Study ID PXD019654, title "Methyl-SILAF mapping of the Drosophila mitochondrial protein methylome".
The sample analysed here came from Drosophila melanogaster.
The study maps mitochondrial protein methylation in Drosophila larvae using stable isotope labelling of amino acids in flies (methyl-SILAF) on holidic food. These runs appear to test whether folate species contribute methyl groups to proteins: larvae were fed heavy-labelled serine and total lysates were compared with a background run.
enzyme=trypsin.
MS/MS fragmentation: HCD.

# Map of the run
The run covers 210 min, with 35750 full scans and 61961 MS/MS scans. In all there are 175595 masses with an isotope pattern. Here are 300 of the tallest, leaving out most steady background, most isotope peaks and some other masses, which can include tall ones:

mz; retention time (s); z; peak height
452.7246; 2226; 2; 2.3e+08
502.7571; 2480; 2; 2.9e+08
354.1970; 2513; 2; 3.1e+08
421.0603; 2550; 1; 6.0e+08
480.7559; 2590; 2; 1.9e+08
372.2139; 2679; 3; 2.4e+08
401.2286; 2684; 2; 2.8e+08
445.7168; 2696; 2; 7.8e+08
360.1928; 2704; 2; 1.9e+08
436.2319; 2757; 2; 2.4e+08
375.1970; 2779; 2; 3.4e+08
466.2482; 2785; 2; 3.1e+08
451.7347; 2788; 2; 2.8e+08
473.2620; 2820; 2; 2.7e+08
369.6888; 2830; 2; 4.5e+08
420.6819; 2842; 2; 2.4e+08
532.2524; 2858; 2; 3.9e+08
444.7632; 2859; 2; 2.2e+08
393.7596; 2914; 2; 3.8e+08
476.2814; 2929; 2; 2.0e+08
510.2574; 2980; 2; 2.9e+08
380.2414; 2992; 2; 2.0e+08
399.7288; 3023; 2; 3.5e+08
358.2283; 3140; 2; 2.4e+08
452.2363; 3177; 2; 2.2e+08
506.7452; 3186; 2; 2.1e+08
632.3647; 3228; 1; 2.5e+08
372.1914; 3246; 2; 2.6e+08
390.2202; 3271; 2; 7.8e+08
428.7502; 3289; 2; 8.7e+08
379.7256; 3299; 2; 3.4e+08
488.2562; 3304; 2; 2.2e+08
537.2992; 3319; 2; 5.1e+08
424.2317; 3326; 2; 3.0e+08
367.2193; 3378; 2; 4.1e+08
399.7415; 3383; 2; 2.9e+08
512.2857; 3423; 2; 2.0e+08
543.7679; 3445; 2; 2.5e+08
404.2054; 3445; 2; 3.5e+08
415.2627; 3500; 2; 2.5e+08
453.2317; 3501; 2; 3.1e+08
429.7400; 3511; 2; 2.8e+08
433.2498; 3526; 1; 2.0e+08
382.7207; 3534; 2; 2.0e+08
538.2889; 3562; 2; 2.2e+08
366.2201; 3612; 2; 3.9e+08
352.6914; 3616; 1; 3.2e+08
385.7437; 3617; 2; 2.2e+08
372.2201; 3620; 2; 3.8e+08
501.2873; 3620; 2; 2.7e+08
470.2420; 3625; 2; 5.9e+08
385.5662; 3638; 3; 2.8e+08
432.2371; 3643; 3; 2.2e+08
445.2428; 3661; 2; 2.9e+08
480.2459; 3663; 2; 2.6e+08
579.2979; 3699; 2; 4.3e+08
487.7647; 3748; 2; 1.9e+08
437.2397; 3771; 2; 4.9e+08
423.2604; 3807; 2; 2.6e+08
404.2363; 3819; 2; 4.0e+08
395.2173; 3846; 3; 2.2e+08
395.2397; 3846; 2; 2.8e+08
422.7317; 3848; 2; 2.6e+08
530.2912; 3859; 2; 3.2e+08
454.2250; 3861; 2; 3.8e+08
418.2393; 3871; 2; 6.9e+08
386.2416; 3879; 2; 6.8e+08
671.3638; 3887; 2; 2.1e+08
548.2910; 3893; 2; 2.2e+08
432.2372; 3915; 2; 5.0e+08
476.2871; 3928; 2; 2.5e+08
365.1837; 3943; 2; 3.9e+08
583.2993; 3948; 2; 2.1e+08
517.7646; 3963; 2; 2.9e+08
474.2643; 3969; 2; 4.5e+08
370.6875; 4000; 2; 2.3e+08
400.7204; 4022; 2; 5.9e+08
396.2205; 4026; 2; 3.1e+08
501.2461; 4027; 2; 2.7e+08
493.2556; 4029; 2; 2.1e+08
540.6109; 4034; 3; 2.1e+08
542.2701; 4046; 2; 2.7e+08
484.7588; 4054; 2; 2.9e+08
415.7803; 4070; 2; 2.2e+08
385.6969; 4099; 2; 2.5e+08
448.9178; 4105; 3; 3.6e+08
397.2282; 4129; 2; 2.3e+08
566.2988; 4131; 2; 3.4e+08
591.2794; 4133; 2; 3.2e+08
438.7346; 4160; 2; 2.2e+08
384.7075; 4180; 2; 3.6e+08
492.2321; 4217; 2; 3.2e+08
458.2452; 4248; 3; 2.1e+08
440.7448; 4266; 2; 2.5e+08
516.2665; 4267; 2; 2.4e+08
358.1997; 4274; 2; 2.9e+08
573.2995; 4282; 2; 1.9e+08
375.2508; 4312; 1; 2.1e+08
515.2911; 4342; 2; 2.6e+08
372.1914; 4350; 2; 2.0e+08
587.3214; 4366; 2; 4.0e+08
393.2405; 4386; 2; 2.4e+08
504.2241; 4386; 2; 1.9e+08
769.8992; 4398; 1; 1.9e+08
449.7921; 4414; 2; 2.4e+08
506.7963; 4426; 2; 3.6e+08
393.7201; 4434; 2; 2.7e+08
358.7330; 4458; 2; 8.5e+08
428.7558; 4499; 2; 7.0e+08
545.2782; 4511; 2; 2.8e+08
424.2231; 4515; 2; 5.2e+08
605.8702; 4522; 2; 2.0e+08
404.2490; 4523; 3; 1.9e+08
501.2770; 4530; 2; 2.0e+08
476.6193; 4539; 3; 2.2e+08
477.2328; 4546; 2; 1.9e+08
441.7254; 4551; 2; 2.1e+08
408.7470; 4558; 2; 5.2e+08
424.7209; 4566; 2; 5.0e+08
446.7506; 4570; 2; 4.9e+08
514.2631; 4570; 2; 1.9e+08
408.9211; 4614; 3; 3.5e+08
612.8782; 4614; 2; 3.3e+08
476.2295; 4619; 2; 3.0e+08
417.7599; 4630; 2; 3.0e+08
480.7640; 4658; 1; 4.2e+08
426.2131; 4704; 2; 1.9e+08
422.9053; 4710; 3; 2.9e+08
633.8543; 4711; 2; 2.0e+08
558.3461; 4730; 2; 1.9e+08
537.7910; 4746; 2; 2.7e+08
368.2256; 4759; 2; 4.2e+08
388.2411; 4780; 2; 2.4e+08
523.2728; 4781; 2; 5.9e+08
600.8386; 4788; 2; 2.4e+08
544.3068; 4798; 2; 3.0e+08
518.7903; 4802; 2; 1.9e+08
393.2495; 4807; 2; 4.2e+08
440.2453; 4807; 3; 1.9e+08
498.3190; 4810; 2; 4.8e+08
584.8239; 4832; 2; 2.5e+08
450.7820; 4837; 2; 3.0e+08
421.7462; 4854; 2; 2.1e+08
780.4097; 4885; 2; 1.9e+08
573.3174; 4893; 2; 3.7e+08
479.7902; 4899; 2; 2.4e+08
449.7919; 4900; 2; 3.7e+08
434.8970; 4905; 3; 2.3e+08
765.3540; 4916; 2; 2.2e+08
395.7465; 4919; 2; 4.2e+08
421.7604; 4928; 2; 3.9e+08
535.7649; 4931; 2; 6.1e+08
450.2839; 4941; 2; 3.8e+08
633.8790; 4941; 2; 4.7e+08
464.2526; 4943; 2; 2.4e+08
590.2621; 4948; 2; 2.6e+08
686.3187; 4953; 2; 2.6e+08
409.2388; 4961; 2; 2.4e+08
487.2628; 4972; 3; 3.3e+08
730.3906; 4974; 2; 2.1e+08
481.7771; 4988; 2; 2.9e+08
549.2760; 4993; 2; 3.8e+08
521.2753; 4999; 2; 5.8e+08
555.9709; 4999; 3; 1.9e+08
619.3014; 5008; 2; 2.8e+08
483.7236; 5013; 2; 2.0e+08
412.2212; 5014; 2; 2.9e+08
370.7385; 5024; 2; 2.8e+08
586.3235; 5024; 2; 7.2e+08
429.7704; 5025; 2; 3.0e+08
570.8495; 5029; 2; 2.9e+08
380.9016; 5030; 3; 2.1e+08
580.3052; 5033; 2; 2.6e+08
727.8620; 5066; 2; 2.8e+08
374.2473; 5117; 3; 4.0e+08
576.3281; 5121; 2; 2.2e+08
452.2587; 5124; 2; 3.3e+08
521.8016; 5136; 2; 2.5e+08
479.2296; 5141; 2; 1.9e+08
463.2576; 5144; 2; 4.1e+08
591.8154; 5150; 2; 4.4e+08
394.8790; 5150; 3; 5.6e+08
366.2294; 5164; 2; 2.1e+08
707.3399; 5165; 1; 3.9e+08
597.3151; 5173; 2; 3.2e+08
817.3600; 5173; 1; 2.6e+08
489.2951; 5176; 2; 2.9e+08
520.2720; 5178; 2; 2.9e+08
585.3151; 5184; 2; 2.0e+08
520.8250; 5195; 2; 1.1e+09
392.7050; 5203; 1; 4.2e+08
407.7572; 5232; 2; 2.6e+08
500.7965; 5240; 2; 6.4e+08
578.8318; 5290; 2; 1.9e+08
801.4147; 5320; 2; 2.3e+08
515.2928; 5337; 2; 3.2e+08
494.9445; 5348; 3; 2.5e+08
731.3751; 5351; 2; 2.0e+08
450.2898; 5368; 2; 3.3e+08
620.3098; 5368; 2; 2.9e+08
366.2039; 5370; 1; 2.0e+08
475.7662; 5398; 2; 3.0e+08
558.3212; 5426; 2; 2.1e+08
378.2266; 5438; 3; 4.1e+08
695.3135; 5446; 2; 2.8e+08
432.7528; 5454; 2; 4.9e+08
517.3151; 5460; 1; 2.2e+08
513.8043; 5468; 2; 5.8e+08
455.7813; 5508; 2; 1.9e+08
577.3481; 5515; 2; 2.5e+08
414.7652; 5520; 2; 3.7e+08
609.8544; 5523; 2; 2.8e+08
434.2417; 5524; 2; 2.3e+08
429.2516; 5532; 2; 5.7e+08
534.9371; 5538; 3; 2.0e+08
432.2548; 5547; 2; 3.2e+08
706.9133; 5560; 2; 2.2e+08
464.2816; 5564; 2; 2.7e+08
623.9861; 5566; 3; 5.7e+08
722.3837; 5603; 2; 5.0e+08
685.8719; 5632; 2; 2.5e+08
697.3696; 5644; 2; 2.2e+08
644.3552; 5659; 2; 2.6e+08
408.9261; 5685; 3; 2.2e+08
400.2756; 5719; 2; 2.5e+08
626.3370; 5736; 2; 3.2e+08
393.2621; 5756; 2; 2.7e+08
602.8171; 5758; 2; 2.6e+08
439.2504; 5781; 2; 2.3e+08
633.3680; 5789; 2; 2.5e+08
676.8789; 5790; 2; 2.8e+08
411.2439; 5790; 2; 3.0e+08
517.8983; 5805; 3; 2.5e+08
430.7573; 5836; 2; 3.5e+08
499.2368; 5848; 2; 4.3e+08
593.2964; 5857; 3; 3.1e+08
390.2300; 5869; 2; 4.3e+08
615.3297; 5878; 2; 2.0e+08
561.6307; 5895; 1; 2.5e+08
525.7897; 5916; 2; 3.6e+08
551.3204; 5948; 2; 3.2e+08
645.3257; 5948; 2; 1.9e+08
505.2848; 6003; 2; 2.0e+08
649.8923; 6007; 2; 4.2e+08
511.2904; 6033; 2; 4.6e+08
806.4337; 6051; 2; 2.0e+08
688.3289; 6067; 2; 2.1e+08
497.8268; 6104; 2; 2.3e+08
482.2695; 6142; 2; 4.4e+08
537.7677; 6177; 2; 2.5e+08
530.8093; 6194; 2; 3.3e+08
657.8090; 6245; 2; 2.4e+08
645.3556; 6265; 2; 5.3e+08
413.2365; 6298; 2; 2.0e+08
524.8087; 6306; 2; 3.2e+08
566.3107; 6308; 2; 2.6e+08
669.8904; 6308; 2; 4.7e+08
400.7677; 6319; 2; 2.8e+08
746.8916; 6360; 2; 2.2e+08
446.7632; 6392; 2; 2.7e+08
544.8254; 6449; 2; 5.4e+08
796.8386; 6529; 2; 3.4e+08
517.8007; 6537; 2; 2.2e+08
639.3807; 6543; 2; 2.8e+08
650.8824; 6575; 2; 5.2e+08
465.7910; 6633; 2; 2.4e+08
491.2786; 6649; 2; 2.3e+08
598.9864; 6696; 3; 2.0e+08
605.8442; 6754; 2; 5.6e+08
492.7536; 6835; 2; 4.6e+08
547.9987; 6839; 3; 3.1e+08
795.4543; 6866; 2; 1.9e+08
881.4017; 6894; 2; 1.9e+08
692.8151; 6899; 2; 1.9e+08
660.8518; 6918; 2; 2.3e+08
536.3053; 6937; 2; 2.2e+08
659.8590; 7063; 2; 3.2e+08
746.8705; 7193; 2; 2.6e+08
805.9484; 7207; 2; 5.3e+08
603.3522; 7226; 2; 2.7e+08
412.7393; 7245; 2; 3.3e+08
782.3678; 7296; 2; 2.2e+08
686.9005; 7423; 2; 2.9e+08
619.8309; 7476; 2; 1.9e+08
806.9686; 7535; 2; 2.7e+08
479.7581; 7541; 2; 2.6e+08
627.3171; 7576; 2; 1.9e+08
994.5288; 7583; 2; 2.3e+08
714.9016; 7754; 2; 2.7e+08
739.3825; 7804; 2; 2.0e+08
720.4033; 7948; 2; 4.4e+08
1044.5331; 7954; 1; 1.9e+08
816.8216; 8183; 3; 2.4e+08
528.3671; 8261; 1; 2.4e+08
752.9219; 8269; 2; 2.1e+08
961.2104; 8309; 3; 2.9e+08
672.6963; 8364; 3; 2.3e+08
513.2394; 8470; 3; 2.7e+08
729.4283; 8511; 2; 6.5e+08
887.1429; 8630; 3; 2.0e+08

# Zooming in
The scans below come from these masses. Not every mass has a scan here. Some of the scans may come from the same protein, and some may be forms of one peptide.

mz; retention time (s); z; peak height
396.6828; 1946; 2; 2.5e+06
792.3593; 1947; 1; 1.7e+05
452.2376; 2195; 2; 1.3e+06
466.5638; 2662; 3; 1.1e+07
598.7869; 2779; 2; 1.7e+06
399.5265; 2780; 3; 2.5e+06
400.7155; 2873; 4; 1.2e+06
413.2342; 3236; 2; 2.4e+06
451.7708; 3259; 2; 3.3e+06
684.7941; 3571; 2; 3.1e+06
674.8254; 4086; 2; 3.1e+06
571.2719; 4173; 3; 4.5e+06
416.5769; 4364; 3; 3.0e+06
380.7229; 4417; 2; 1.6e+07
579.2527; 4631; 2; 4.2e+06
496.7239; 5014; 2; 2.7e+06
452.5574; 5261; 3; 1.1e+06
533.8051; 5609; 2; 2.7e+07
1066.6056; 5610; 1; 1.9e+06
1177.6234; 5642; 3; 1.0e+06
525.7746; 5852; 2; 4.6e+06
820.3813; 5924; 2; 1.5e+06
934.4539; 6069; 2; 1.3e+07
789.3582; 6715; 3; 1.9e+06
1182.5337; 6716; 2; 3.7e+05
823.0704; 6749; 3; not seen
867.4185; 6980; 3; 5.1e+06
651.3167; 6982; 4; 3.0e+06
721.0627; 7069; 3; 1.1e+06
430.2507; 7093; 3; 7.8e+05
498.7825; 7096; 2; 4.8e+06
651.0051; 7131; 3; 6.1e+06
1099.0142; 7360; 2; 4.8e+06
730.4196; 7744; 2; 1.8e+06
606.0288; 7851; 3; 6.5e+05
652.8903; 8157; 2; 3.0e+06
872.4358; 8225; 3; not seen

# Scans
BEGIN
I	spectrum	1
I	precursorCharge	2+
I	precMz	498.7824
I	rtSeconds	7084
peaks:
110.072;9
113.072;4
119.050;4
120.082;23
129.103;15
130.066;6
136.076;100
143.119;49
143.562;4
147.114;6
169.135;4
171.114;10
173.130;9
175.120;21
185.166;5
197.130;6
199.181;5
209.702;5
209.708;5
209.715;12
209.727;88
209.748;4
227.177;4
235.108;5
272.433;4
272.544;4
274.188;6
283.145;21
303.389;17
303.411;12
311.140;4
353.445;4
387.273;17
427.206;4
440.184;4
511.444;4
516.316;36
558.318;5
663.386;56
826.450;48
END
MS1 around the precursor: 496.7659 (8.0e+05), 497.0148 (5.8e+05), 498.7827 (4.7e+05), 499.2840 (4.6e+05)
Best hit: GLYFELVR
Certainty: confident, 99%
Competing matches: none found
Interpreted peaks: 175.120 (y1), 274.188 (y2), 387.273 (y3), 516.316 (y4), 663.386 (y5), 826.450 (y6), 171.114 (b2), 143.119 (a2), 283.145 (int(YF-CO)), 311.140 (int(YF)), 440.184 (int(YFE)), 120.082 (immonium F), 136.076 (immonium Y)

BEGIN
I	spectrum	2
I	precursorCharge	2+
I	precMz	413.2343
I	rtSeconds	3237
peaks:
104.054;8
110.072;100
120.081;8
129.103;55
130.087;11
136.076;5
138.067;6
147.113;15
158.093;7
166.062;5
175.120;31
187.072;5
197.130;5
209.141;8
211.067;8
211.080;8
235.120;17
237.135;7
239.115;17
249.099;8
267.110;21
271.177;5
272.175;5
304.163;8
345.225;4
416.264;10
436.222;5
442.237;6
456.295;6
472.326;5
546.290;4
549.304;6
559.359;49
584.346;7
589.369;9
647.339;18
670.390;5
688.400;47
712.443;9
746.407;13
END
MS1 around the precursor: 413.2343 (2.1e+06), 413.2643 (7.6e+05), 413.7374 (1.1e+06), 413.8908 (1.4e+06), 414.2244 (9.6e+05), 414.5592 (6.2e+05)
Best hit: HESLALR
Certainty: confident, 99%
Competing matches: none found
Interpreted peaks: 175.120 (y1), 472.326 (y4), 559.359 (y5), 688.400 (y6), 267.110 (b2), 158.093 (y1-NH3), 271.177 (y2-NH3), 670.390 (y6-H2O), 249.099 (b2-H2O), 239.115 (a2), 110.072 (immonium H)

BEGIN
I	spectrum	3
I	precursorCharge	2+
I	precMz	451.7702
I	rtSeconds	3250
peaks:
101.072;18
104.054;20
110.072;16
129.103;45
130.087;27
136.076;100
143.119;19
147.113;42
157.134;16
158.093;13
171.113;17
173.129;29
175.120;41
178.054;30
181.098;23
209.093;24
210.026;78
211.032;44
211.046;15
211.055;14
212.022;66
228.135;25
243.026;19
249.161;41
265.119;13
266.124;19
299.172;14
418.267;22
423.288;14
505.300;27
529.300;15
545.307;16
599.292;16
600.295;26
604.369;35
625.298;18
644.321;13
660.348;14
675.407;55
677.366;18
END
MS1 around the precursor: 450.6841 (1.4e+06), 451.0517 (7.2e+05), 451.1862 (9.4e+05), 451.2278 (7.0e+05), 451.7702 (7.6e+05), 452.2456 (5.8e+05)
Best hit: GAVAVGTTVK
Certainty: fairly confident, 90%
Competing matches: none found
Interpreted peaks: 147.113 (y1), 505.300 (y5), 604.369 (y6), 675.407 (y7), 228.135 (b3), 299.172 (b4), 129.103 (y1-H2O), 130.087 (y1-NH3), 101.072 (a2)

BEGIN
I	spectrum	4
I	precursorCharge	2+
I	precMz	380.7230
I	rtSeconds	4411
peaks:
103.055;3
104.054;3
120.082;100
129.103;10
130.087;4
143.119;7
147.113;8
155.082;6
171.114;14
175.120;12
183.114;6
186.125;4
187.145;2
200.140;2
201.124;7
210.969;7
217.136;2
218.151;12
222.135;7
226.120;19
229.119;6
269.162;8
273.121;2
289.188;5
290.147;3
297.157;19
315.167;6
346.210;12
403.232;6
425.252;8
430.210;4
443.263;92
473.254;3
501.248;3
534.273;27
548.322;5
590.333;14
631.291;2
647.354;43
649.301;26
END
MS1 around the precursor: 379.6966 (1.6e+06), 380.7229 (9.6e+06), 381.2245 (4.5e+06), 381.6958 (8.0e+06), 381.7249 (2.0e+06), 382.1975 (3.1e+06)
Best hit: LGFPGAAK
Certainty: confident, 99%
Competing matches: none found
Interpreted peaks: 147.113 (y1), 218.151 (y2), 289.188 (y3), 346.210 (y4), 443.263 (y5), 222.135 (y5++), 590.333 (y6), 647.354 (y7), 171.114 (b2), 129.103 (y1-H2O), 130.087 (y1-NH3), 200.140 (y2-H2O), 201.124 (y2-NH3), 143.119 (a2), 155.082 (int(PG)), 226.120 (int(PGA)), 297.157 (int(PGAA)), 120.082 (immonium F)

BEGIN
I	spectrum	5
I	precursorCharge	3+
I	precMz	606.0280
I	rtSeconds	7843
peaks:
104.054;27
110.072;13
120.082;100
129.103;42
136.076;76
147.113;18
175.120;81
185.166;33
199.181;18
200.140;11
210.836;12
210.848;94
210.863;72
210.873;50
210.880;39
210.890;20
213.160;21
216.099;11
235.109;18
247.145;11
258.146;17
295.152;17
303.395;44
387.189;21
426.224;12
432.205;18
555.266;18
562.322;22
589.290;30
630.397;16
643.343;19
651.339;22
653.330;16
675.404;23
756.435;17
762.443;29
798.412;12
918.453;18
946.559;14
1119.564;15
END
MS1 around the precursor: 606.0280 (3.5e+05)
Best hit: AKTDGGILIGTLLLSSQK selected as M+1
Certainty: fairly confident, 90%
Competing matches: none found
Interpreted peaks: 147.113 (y1), 562.322 (y5), 675.404 (y6), 946.559 (y9), 200.140 (b2), 643.343 (b7), 756.435 (b8), 129.103 (y1-H2O), 258.146 (y2-NH3), 762.443 (b16-NH3++)

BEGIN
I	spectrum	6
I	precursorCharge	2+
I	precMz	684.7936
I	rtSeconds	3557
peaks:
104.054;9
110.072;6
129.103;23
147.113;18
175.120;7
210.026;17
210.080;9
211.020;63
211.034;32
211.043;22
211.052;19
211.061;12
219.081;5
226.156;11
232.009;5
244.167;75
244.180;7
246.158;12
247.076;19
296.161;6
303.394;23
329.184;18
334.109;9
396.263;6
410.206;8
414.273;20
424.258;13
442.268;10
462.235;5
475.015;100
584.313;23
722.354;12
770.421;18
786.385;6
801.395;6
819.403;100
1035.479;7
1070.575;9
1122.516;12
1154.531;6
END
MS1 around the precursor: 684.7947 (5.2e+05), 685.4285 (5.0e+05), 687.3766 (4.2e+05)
Best hit: MDSSEPPYSEAR
Certainty: confident, 99%
Competing matches: none found
Interpreted peaks: 175.120 (y1), 246.158 (y2), 462.235 (y4), 722.354 (y6), 819.403 (y7), 410.206 (y7++), 1035.479 (y9), 1122.516 (y10), 247.076 (b2), 334.109 (b3), 801.395 (y7-H2O), 219.081 (a2), 104.054 (immonium M)

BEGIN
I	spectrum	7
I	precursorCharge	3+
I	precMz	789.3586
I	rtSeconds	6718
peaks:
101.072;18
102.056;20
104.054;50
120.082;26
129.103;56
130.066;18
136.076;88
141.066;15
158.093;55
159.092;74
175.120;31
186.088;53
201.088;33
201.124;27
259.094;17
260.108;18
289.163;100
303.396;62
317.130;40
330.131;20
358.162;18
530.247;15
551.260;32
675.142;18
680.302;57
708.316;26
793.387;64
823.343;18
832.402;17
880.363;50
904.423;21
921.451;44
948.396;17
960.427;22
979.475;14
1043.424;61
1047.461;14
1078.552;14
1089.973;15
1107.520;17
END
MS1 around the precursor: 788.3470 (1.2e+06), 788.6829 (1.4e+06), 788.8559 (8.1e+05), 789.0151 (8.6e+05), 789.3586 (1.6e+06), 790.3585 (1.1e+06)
Best hit: FEEVQQAVAGYVYGDSTC[+57.0215]GQR selected as M+2
Certainty: leaning, 70%
Competing matches: FEEVQQ[+0.9840]AVAGYVYGDSTC[+57.0215]GQR selected as M+1, doubtful, 10%; FEEVQ[+0.9840]QAVAGYVYGDSTC[+57.0215]GQR selected as M+1, doubtful, 10%
A deamidated peptide is hard to tell from a heavier isotope of the unmodified one.
Interpreted peaks (top candidate): 175.120 (y1), 708.316 (y6), 823.343 (y7), 880.363 (y8), 1043.424 (y9), 158.093 (y1-NH3), 358.162 (int(EEV)), 101.072 (immonium Q), 102.056 (immonium E), 120.082 (immonium F), 136.076 (immonium Y)

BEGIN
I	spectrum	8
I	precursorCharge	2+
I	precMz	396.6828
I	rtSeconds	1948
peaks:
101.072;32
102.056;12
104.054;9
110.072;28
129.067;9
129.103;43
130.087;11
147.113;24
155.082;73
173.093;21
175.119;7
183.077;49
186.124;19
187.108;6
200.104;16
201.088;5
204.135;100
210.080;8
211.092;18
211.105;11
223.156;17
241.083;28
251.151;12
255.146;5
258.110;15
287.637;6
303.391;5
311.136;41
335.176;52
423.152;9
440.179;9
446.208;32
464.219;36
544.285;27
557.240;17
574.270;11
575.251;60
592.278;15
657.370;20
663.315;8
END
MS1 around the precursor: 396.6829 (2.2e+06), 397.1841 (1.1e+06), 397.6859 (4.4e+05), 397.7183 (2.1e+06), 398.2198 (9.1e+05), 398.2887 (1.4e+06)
Best hit: EAQEMGK
Certainty: confident, 99%
Competing matches: none found
Interpreted peaks: 147.113 (y1), 204.135 (y2), 335.176 (y3), 464.219 (y4), 592.278 (y5), 663.315 (y6), 201.088 (b2), 129.103 (y1-H2O), 130.087 (y1-NH3), 186.124 (y2-H2O), 187.108 (y2-NH3), 446.208 (y4-H2O), 574.270 (y5-H2O), 575.251 (y5-NH3), 287.637 (y5-H2O++), 183.077 (b2-H2O), 311.136 (b3-H2O), 440.179 (b4-H2O), 102.056 (a1), 173.093 (a2), 200.104 (int(AQ)), 258.110 (int(QE)), 101.072 (immonium Q), 104.054 (immonium M)

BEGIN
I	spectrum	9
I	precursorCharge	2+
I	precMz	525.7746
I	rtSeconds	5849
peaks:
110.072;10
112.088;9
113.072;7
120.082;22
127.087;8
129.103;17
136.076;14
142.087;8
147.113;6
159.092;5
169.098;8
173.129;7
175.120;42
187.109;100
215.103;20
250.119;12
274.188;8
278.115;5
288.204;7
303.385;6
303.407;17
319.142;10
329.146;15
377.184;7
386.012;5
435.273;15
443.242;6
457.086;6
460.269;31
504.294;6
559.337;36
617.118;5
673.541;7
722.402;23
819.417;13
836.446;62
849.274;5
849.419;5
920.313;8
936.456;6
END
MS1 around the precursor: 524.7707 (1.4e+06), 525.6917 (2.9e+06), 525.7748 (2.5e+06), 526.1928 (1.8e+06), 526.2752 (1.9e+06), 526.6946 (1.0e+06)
Best hit: DVNYVWVR
Certainty: confident, 99%
Competing matches: none found
Interpreted peaks: 175.120 (y1), 274.188 (y2), 460.269 (y3), 559.337 (y4), 722.402 (y5), 836.446 (y6), 215.103 (b2), 329.146 (b3), 443.242 (y3-NH3), 819.417 (y6-NH3), 187.109 (a2), 250.119 (int(NY-CO)), 278.115 (int(NY)), 377.184 (int(VNY)), 112.088 (immonium R-NH3), 136.076 (immonium Y), 159.092 (immonium W)

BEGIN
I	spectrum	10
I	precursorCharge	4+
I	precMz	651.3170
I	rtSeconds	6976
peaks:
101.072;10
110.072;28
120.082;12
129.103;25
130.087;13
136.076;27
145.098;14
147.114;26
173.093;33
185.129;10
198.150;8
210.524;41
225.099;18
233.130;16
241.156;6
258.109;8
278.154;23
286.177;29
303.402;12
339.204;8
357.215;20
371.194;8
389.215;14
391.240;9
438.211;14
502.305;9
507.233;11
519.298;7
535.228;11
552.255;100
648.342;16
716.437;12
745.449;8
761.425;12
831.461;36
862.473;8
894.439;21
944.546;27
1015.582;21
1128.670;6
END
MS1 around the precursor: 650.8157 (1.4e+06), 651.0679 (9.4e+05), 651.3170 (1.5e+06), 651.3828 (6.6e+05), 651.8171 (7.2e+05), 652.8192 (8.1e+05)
Best hit: HSVNNPYSQFRDEYTLEQIMK selected as M+3
Certainty: confident, 99%
Competing matches: none found
Interpreted peaks: 147.114 (y1), 278.154 (y2), 391.240 (y3), 519.298 (y4), 648.342 (y5), 761.425 (y6), 862.473 (y7), 894.439 (y14++), 225.099 (b2), 438.211 (b4), 552.255 (b5), 129.103 (y1-H2O), 130.087 (y1-NH3), 535.228 (b5-NH3), 258.109 (int(EQ)), 371.194 (int(LEQ)), 101.072 (immonium Q), 110.072 (immonium H), 120.082 (immonium F), 136.076 (immonium Y)

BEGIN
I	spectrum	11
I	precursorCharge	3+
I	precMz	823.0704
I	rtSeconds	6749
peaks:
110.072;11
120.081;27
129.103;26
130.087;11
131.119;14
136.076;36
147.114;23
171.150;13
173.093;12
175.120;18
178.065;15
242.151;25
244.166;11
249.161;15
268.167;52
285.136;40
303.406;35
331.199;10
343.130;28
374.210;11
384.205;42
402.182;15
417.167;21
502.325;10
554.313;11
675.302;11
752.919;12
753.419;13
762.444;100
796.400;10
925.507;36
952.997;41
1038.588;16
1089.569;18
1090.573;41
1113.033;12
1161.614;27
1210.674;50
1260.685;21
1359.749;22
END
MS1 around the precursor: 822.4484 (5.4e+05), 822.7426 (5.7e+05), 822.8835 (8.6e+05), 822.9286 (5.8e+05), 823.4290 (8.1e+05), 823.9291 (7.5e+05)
Best hit: LQC[+57.0215]C[+57.0215]PTSDGSGAAILASEAFVRR selected as M+1
Certainty: tentative, 60%
Competing matches: none found
Interpreted peaks: 175.120 (y1), 752.919 (y15++), 952.997 (y19++), 1113.033 (y21++), 242.151 (b2), 402.182 (b3), 120.081 (immonium F), 753.419 (y15++ isotope)

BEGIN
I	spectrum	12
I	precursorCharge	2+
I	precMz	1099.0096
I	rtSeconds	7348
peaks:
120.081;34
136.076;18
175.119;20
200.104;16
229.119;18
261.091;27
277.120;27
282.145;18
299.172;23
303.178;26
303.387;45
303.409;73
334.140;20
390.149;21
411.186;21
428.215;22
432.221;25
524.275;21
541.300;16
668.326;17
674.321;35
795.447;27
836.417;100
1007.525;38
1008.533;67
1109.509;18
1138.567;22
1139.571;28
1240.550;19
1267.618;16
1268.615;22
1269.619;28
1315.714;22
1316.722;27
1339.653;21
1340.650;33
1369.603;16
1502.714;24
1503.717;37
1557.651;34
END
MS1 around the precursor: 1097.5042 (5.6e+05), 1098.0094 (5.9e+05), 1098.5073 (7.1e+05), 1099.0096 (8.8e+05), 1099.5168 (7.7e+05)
Best hit: QAVEIVGMEMASDPASTFADK
Certainty: fairly confident, 90%
Competing matches: none found
Interpreted peaks: 668.326 (y6), 836.417 (y8), 1109.509 (y11), 1240.550 (y12), 1369.603 (y13), 1557.651 (y15), 200.104 (b2), 299.172 (b3), 428.215 (b4), 541.300 (b5), 282.145 (b3-NH3), 411.186 (b4-NH3), 524.275 (b5-NH3), 334.140 (int(FAD)), 120.081 (immonium F)

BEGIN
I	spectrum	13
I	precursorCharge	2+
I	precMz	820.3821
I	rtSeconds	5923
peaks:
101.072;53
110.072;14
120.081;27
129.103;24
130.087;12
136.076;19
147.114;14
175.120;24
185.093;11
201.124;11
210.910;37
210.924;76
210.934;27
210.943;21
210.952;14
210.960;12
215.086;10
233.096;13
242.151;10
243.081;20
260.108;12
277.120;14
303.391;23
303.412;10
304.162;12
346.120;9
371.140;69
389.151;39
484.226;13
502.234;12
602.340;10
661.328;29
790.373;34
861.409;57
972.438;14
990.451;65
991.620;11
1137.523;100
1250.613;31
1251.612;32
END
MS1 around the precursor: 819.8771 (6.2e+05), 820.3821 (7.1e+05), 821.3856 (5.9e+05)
Best hit: EMQLFEAETNEAAR selected as M+1
Certainty: confident, 99%
Competing matches: none found
Interpreted peaks: 175.120 (y1), 661.328 (y6), 790.373 (y7), 861.409 (y8), 990.451 (y9), 1137.523 (y10), 1250.613 (y11), 389.151 (b3), 502.234 (b4), 972.438 (y9-H2O), 243.081 (b2-H2O), 371.140 (b3-H2O), 484.226 (b4-H2O), 233.096 (a2), 242.151 (int(QL)), 260.108 (int(MQ)), 277.120 (int(FE)), 101.072 (immonium Q), 120.081 (immonium F), 1251.612 (y11 isotope)

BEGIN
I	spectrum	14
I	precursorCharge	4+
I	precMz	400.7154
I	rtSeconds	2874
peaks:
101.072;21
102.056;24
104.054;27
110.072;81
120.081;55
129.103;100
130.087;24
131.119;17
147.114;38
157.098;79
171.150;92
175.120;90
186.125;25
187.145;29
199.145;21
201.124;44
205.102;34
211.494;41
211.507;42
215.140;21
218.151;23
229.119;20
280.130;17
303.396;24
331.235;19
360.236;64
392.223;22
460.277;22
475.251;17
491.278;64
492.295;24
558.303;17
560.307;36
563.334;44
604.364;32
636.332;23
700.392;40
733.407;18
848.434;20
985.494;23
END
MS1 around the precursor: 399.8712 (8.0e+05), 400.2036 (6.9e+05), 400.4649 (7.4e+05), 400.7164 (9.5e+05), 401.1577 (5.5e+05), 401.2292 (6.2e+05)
Best hit: VVETGKHDELMGKR selected as M+1
Certainty: confident, 99%
Competing matches: none found
Interpreted peaks: 175.120 (y1), 360.236 (y3), 491.278 (y4), 604.364 (y5), 733.407 (y6), 848.434 (y7), 985.494 (y8), 636.332 (y11++), 199.145 (b2), 171.150 (a2), 102.056 (immonium E), 104.054 (immonium M), 110.072 (immonium H)

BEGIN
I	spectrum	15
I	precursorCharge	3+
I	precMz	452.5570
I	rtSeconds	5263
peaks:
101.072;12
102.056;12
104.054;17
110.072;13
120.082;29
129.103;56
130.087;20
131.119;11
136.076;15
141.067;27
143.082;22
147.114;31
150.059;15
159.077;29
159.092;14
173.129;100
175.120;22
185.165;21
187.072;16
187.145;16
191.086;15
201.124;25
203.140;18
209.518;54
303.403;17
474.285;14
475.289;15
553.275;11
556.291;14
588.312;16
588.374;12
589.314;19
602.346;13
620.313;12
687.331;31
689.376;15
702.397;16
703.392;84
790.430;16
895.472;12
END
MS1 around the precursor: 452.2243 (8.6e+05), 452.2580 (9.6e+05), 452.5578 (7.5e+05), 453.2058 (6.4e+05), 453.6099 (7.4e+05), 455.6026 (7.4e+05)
Best hit: GELC[+57.0215]FKGDGIMK selected as M+1
Certainty: leaning, 80%
Competing matches: none found
Interpreted peaks: 147.114 (y1), 620.313 (y6), 895.472 (y8), 187.072 (b2), 129.103 (y1-H2O), 130.087 (y1-NH3), 159.077 (a2), 102.056 (immonium E), 104.054 (immonium M), 120.082 (immonium F)

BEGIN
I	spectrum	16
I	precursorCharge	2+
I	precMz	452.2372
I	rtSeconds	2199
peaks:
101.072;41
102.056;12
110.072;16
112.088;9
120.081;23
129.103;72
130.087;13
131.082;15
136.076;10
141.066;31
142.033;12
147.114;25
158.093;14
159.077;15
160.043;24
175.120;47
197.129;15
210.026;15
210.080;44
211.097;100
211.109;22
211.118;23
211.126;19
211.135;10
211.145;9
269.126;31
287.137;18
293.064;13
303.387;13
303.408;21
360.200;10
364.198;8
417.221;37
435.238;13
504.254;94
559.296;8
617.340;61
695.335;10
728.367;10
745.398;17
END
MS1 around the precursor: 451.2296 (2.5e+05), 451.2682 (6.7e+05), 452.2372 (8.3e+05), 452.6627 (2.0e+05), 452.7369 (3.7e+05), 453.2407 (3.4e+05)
Best hit: GTQLSGGQR
Certainty: confident, 99%
Competing matches: none found
Interpreted peaks: 175.120 (y1), 360.200 (y3), 417.221 (y4), 504.254 (y5), 617.340 (y6), 745.398 (y7), 159.077 (b2), 287.137 (b3), 158.093 (y1-NH3), 728.367 (y7-NH3), 364.198 (y7-H2O++), 141.066 (b2-H2O), 269.126 (b3-H2O), 131.082 (a2), 101.072 (immonium Q), 112.088 (immonium R-NH3)

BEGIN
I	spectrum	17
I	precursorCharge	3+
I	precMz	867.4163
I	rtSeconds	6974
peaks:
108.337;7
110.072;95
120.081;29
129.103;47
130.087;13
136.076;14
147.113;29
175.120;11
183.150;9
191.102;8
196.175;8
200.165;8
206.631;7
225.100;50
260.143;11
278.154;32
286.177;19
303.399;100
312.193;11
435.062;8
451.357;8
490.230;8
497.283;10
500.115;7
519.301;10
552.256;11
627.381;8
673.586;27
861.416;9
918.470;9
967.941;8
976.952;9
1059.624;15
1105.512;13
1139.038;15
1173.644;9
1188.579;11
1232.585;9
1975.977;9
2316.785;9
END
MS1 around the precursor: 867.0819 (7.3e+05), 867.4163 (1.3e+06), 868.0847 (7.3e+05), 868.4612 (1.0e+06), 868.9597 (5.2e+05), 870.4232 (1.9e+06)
Best hit: HSVNNPYSQ[+0.9840]FRDEYTLEQIMK
Certainty: tentative, 55%
Competing matches: HSVN[+0.9840]NPYSQFRDEYTLEQIMK, doubtful, 15%; HSVNN[+0.9840]PYSQFRDEYTLEQIMK, doubtful, 10%
The doubt is over which residue is modified.
Interpreted peaks (top candidate): 147.113 (y1), 278.154 (y2), 519.301 (y4), 1139.038 (y18++), 1188.579 (y19++), 225.100 (b2), 552.256 (b5), 976.952 (b16++), 1105.512 (b18++), 129.103 (y1-H2O), 130.087 (y1-NH3), 260.143 (y2-H2O), 967.941 (b16-H2O++), 861.416 (precursor-H2O+++), 110.072 (immonium H), 120.081 (immonium F), 136.076 (immonium Y)

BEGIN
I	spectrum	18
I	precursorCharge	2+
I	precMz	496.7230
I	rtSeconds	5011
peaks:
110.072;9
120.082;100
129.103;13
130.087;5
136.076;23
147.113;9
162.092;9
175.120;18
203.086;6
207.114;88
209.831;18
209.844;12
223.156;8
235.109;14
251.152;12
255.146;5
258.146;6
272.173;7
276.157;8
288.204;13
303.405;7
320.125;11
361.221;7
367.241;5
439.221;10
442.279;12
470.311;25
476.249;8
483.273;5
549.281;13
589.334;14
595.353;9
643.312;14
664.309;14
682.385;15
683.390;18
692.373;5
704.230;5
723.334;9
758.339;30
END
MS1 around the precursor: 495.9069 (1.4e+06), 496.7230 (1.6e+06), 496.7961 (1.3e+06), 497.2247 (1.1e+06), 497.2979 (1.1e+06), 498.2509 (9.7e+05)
Best hit: SFDGFYEK
Certainty: confident, 99%
Competing matches: none found
Interpreted peaks: 147.113 (y1), 276.157 (y2), 439.221 (y3), 643.312 (y5), 758.339 (y6), 235.109 (b2), 129.103 (y1-H2O), 130.087 (y1-NH3), 258.146 (y2-H2O), 207.114 (a2), 320.125 (int(FDG)), 120.082 (immonium F), 136.076 (immonium Y)

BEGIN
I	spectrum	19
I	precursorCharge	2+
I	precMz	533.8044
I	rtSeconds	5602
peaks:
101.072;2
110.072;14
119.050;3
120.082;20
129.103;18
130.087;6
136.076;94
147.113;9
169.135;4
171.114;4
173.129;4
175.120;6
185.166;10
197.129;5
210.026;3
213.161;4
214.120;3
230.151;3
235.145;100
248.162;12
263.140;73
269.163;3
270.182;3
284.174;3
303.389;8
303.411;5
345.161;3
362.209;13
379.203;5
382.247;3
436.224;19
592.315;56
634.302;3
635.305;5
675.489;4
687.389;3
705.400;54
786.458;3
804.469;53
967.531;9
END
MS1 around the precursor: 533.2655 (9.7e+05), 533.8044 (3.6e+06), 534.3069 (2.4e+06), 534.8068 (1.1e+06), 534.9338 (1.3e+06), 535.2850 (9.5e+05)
Best hit: VYVIGVGMTK
Certainty: confident, 99%
Competing matches: none found
Interpreted peaks: 147.113 (y1), 248.162 (y2), 379.203 (y3), 436.224 (y4), 592.315 (y6), 705.400 (y7), 804.469 (y8), 967.531 (y9), 263.140 (b2), 362.209 (b3), 129.103 (y1-H2O), 130.087 (y1-NH3), 230.151 (y2-H2O), 687.389 (y7-H2O), 786.458 (y8-H2O), 235.145 (a2), 171.114 (int(IG)), 185.166 (int(VI-CO)), 213.161 (int(VI)), 214.120 (int(GVG)), 270.182 (int(VIG)), 345.161 (int(GVGM)), 136.076 (immonium Y)

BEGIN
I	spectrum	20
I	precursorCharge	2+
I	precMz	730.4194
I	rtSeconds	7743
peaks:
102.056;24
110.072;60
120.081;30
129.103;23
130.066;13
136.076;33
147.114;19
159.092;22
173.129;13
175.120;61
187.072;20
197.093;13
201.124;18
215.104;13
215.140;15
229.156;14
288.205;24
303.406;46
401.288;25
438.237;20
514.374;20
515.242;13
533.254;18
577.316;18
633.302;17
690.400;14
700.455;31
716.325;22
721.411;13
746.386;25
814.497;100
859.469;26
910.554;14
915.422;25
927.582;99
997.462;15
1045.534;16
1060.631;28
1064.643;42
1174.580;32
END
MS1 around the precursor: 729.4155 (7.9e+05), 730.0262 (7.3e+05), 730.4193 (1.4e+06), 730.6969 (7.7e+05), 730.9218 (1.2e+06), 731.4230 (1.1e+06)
Best hit: SLAQGSILLGTMIR
Certainty: fairly confident, 90%
Competing matches: none found
Interpreted peaks: 175.120 (y1), 288.205 (y2), 577.316 (y5), 690.400 (y6), 1060.631 (y10), 201.124 (b2), 173.129 (a2), 721.411 (precursor-H2O++)

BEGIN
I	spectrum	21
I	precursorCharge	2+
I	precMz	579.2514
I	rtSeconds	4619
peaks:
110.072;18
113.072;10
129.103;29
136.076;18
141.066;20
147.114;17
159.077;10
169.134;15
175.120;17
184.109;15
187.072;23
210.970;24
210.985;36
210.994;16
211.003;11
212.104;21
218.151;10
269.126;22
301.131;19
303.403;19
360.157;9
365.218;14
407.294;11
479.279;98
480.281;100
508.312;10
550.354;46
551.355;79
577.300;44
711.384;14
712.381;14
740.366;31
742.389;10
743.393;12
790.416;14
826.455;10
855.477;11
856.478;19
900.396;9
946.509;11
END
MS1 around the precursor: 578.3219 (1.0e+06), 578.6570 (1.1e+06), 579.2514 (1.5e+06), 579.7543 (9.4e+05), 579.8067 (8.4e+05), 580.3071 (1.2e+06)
Best hit: ADAC[+57.0215]YPDFAK
Certainty: confident, 99%
Competing matches: none found
Interpreted peaks: 147.114 (y1), 218.151 (y2), 365.218 (y3), 577.300 (y5), 740.366 (y6), 900.396 (y7), 187.072 (b2), 129.103 (y1-H2O), 159.077 (a2), 136.076 (immonium Y)

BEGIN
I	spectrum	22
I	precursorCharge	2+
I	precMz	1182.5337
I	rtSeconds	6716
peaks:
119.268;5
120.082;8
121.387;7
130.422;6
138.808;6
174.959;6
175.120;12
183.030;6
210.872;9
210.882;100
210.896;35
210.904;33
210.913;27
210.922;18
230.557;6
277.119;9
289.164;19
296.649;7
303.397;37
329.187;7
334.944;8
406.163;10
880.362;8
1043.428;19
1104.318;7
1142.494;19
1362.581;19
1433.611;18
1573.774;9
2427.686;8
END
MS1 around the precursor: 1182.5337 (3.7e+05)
Best hit: FEEVQQAVAGYVYGDSTC[+57.0215]GQR
Certainty: fairly confident, 90%
Competing matches: none found
Interpreted peaks: 175.120 (y1), 880.362 (y8), 1043.428 (y9), 1142.494 (y10), 1362.581 (y12), 1433.611 (y13), 277.119 (b2), 406.163 (b3), 120.082 (immonium F)

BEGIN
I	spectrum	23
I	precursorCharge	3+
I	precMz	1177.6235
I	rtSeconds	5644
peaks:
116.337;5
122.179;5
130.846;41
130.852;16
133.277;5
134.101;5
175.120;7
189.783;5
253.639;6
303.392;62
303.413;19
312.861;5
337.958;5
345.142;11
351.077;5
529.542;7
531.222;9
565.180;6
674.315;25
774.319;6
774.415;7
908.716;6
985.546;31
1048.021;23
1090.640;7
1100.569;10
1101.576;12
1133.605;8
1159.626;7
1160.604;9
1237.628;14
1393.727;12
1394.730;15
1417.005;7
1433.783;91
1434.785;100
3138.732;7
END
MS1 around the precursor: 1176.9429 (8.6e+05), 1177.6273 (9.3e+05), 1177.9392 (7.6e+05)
Best hit: no reliable match

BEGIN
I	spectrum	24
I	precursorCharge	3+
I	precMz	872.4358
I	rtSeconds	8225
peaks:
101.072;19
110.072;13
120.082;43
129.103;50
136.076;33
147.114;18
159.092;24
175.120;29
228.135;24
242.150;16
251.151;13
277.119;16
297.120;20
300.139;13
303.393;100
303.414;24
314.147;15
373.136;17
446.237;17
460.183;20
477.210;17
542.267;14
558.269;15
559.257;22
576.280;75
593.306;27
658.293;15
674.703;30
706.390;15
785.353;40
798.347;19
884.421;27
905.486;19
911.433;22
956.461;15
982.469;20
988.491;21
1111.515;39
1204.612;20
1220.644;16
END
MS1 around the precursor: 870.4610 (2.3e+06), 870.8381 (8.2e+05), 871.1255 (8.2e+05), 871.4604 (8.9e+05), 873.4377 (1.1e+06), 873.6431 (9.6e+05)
Best hit: HITEMGELAEIGAGPMAAQIFGNAGK selected as M+2
Certainty: fairly confident, 90%
Competing matches: none found
Interpreted peaks: 147.114 (y1), 446.237 (y5), 593.306 (y6), 706.390 (y7), 905.486 (y9), 1204.612 (y12), 251.151 (b2), 798.347 (b7), 911.433 (b8), 982.469 (b9), 1111.515 (b10), 129.103 (y1-H2O), 576.280 (y6-NH3), 242.150 (int(IGA)), 300.139 (int(PMA)), 101.072 (immonium Q), 110.072 (immonium H), 120.082 (immonium F)

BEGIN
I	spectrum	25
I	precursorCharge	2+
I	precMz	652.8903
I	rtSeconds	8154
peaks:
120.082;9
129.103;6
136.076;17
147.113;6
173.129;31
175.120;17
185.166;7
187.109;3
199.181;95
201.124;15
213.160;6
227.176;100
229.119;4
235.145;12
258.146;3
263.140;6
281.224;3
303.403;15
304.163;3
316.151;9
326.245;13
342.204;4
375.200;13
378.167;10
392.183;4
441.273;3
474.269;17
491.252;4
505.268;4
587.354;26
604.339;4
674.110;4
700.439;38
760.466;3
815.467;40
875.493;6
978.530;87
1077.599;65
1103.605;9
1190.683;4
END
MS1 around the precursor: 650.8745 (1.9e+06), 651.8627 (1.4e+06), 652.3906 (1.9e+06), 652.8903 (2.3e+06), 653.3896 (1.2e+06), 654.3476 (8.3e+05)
Best hit: LLVYDILVAER selected as M+1
Certainty: confident, 99%
Competing matches: none found
Interpreted peaks: 175.120 (y1), 304.163 (y2), 375.200 (y3), 474.269 (y4), 587.354 (y5), 700.439 (y6), 815.467 (y7), 978.530 (y8), 1077.599 (y9), 1190.683 (y10), 227.176 (b2), 326.245 (b3), 604.339 (b5), 199.181 (a2), 185.166 (int(LV-CO)), 201.124 (int(DI-CO)), 213.160 (int(LV)), 229.119 (int(DI)), 235.145 (int(VY-CO)), 263.140 (int(VY)), 342.204 (int(DIL)), 378.167 (int(VYD)), 392.183 (int(YDI)), 441.273 (int(DILV)), 491.252 (int(LVYD)), 505.268 (int(YDIL)), 136.076 (immonium Y)

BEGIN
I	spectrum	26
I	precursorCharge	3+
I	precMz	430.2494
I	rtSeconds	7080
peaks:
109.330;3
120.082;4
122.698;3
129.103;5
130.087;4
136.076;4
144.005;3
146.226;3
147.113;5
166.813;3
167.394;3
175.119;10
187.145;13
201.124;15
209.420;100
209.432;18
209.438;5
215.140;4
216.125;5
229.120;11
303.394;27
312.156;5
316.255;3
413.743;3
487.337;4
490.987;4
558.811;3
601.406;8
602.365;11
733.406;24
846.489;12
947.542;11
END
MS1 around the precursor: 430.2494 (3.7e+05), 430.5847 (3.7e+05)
Best hit: IDITIMDALKR
Certainty: confident, 99%
Competing matches: none found
Interpreted peaks: 175.119 (y1), 487.337 (y4), 602.365 (y5), 733.406 (y6), 846.489 (y7), 947.542 (y8), 229.120 (b2), 201.124 (a2)

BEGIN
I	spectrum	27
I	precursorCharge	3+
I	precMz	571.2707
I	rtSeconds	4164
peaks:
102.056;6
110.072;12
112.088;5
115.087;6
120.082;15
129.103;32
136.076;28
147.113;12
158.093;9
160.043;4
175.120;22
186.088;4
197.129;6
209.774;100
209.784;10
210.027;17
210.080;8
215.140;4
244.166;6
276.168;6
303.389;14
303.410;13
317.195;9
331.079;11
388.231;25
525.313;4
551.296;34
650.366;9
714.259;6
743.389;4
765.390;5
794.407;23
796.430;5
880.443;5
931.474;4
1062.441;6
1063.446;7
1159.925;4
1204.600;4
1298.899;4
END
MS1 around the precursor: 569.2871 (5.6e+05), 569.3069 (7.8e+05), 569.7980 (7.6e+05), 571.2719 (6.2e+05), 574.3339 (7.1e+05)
Best hit: YGKPDAGEEDVYAAAR
Certainty: fairly confident, 90%
Competing matches: none found
Interpreted peaks: 175.120 (y1), 317.195 (y3), 388.231 (y4), 551.296 (y5), 650.366 (y6), 765.390 (y7), 1062.441 (b10), 158.093 (y1-NH3), 102.056 (immonium E), 112.088 (immonium R-NH3), 136.076 (immonium Y), 1063.446 (b10 isotope)

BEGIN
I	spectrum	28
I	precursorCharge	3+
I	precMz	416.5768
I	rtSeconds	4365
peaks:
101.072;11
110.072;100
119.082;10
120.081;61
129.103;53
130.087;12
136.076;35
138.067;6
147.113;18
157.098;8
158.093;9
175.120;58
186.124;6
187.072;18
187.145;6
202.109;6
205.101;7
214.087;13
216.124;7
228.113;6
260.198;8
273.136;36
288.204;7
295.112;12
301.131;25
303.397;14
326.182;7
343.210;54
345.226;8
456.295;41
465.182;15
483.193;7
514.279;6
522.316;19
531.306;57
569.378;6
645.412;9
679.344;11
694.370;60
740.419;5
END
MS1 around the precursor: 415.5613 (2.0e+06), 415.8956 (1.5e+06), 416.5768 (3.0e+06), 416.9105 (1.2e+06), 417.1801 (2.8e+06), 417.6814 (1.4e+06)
Best hit: VKYSNSILPAR
Certainty: fairly confident, 90%
Competing matches: none found
Interpreted peaks: 175.120 (y1), 343.210 (y3), 456.295 (y4), 569.378 (y5), 679.344 (b6), 158.093 (y1-NH3), 326.182 (y3-NH3), 136.076 (immonium Y)

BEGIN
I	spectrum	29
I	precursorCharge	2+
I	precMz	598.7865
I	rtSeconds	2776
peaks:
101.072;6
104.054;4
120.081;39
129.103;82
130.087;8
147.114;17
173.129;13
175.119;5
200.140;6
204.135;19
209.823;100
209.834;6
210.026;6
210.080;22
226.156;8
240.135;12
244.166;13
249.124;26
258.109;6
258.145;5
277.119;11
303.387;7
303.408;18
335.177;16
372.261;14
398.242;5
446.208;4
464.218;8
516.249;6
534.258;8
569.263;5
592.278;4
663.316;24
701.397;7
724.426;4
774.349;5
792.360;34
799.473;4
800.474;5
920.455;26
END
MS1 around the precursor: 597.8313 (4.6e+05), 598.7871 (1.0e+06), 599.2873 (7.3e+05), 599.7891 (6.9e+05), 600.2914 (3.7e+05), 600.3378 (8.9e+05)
Compared with scan 8, the neutral mass is about 404.21 Da heavier. Shared peaks include scan 8's y1, y2, y3, y4, y5 and y6.
Best hit: FEKEAQEMGK
Certainty: confident, 99%
Competing matches: none found
Interpreted peaks: 147.114 (y1), 204.135 (y2), 335.177 (y3), 464.218 (y4), 592.278 (y5), 663.316 (y6), 792.360 (y7), 920.455 (y8), 277.119 (b2), 534.258 (b4), 129.103 (y1-H2O), 130.087 (y1-NH3), 446.208 (y4-H2O), 774.349 (y7-H2O), 516.249 (b4-H2O), 249.124 (a2), 240.135 (int(EK-H2O)), 258.109 (int(QE)), 258.145 (int(EK)), 101.072 (immonium Q), 104.054 (immonium M), 120.081 (immonium F)

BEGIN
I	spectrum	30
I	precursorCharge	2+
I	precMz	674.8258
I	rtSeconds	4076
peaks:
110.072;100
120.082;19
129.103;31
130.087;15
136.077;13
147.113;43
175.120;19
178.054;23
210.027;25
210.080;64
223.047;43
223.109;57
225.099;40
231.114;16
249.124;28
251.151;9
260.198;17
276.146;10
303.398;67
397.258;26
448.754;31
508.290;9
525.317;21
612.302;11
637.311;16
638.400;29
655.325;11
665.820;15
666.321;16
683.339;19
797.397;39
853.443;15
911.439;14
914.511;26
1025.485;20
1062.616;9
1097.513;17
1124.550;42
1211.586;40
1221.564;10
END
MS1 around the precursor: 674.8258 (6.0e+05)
Best hit: HSVNNPYSQFR
Certainty: confident, 99%
Competing matches: none found
Interpreted peaks: 175.120 (y1), 797.397 (y6), 911.439 (y7), 1025.485 (y8), 1124.550 (y9), 1211.586 (y10), 225.099 (b2), 665.820 (precursor-H2O++), 110.072 (immonium H), 120.082 (immonium F), 136.077 (immonium Y), 666.321 (precursor-H2O++ isotope)

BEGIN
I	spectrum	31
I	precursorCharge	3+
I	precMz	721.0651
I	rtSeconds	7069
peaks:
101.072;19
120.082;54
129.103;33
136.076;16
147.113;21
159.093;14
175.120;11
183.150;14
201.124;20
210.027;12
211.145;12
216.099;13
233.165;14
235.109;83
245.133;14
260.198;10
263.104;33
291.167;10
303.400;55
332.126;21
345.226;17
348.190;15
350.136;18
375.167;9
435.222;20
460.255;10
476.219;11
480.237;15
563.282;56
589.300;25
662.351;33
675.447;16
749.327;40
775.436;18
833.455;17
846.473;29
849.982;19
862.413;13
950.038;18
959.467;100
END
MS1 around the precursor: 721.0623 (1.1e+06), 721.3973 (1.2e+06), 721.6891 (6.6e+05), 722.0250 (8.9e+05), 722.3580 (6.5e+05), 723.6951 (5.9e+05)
Best hit: DFSLTLRPGQTVALVGASGSGK
Certainty: confident, 99%
Competing matches: none found
Interpreted peaks: 147.113 (y1), 291.167 (y3), 348.190 (y4), 435.222 (y5), 563.282 (y7), 662.351 (y8), 775.436 (y9), 846.473 (y10), 849.982 (y18++), 950.038 (y20++), 263.104 (b2), 350.136 (b3), 833.455 (b7), 129.103 (y1-H2O), 332.126 (b3-H2O), 235.109 (a2), 201.124 (int(SL)), 216.099 (int(GAS)), 101.072 (immonium Q), 120.082 (immonium F)

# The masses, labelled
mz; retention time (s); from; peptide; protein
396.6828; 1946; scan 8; EAQEMGK; eEF1alpha1 (or a close relative)
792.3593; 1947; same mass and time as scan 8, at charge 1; EAQEMGK; eEF1alpha1 (or a close relative)
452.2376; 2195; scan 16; GTQLSGGQR; Mitochondrial potassium channel ATP-binding subunit (Q9VYL5)
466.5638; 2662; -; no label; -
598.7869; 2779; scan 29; FEKEAQEMGK; eEF1alpha1 (or a close relative)
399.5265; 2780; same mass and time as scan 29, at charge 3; FEKEAQEMGK; eEF1alpha1 (or a close relative)
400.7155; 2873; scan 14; VVETGKHDELMGKR selected as M+1; Mitochondrial potassium channel ATP-binding subunit (Q9VYL5)
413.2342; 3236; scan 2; HESLALR; LP12049p (Q9VVM2)
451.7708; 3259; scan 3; GAVAVGTTVK; LP12049p (Q9VVM2)
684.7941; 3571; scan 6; MDSSEPPYSEAR; eEF1alpha1
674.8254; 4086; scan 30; HSVNNPYSQFR; propanoyl-CoA C-acyltransferase (Q9VJ44)
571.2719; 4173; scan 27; YGKPDAGEEDVYAAAR; Mitochondrial potassium channel ATP-binding subunit (Q9VYL5)
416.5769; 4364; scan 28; VKYSNSILPAR; LP12049p (Q9VVM2)
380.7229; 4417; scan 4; LGFPGAAK; propanoyl-CoA C-acyltransferase (Q9VJ44)
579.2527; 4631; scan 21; ADAC[+57.0215]YPDFAK; propanoyl-CoA C-acyltransferase (Q9VJ44)
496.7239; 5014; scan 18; SFDGFYEK; LP12049p (Q9VVM2)
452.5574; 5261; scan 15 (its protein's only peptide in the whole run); GELC[+57.0215]FKGDGIMK selected as M+1 (uncertain); Luciferin 4-monooxygenase (Q9VCC6), if the peptide is right (rests on one peptide)
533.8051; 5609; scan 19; VYVIGVGMTK; propanoyl-CoA C-acyltransferase (Q9VJ44)
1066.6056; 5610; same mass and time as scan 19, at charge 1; VYVIGVGMTK; propanoyl-CoA C-acyltransferase (Q9VJ44)
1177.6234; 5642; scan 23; no label; -
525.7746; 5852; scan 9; DVNYVWVR; LP12049p (Q9VVM2)
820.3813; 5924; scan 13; EMQLFEAETNEAAR selected as M+1; Mitochondrial potassium channel ATP-binding subunit (Q9VYL5)
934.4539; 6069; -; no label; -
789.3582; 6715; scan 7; FEEVQQAVAGYVYGDSTC[+57.0215]GQR selected as M+2 (uncertain); propanoyl-CoA C-acyltransferase (Q9VJ44)
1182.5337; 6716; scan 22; FEEVQQAVAGYVYGDSTC[+57.0215]GQR; propanoyl-CoA C-acyltransferase (Q9VJ44)
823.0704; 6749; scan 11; LQC[+57.0215]C[+57.0215]PTSDGSGAAILASEAFVRR selected as M+1 (uncertain); propanoyl-CoA C-acyltransferase (Q9VJ44), if the peptide is right
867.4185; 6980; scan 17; HSVNNPYSQ[+0.9840]FRDEYTLEQIMK (uncertain); propanoyl-CoA C-acyltransferase (Q9VJ44), if the peptide is right
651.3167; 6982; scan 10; HSVNNPYSQFRDEYTLEQIMK selected as M+3; propanoyl-CoA C-acyltransferase (Q9VJ44)
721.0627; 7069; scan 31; DFSLTLRPGQTVALVGASGSGK; Mitochondrial potassium channel ATP-binding subunit (Q9VYL5)
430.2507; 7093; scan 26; IDITIMDALKR; ThrRS
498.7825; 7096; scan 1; GLYFELVR; Mitochondrial potassium channel ATP-binding subunit (Q9VYL5)
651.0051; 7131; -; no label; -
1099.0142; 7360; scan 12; QAVEIVGMEMASDPASTFADK; propanoyl-CoA C-acyltransferase (Q9VJ44)
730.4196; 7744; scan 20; SLAQGSILLGTMIR; Mitochondrial potassium channel ATP-binding subunit (Q9VYL5)
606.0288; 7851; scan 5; AKTDGGILIGTLLLSSQK selected as M+1; LP12049p (Q9VVM2)
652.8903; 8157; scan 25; LLVYDILVAER selected as M+1; LP12049p (Q9VVM2)
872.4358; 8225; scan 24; HITEMGELAEIGAGPMAAQIFGNAGK selected as M+2; a variant or close relative of propanoyl-CoA C-acyltransferase (Q9VJ44)

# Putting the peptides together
- Scans 1, 13, 14, 16, 20, 27 and 31: 7 peptides of Mitochondrial potassium channel ATP-binding subunit (Dmel\CG1824, Q9VYL5). These scans cover residues 343-356, 414-427, 482-503, 561-576, 599-607 and 677-698 of its 761 residues.
- Scans 2, 3, 5, 9, 18, 25 and 28: 7 peptides of LP12049p (Dmel\CG5506, Q9VVM2). These scans cover residues 58-68, 87-123, 132-149 and 155-161 of its 180 residues.
- Scans 4, 7, 10, 12, 19, 21, 22, 24 and 30: 8 peptides of propanoyl-CoA C-acyltransferase (Dmel\CG17597, Q9VJ44) or of its close relatives. Scans 11 and 17 may belong here too.
- Scans 6, 8 and 29: 3 peptides of Elongation factor 1-alpha 1 (eEF1alpha1, P08736). These scans cover residues 42-51 and 155-166 of its 463 residues. 2 of the peptides could also come from a close relative.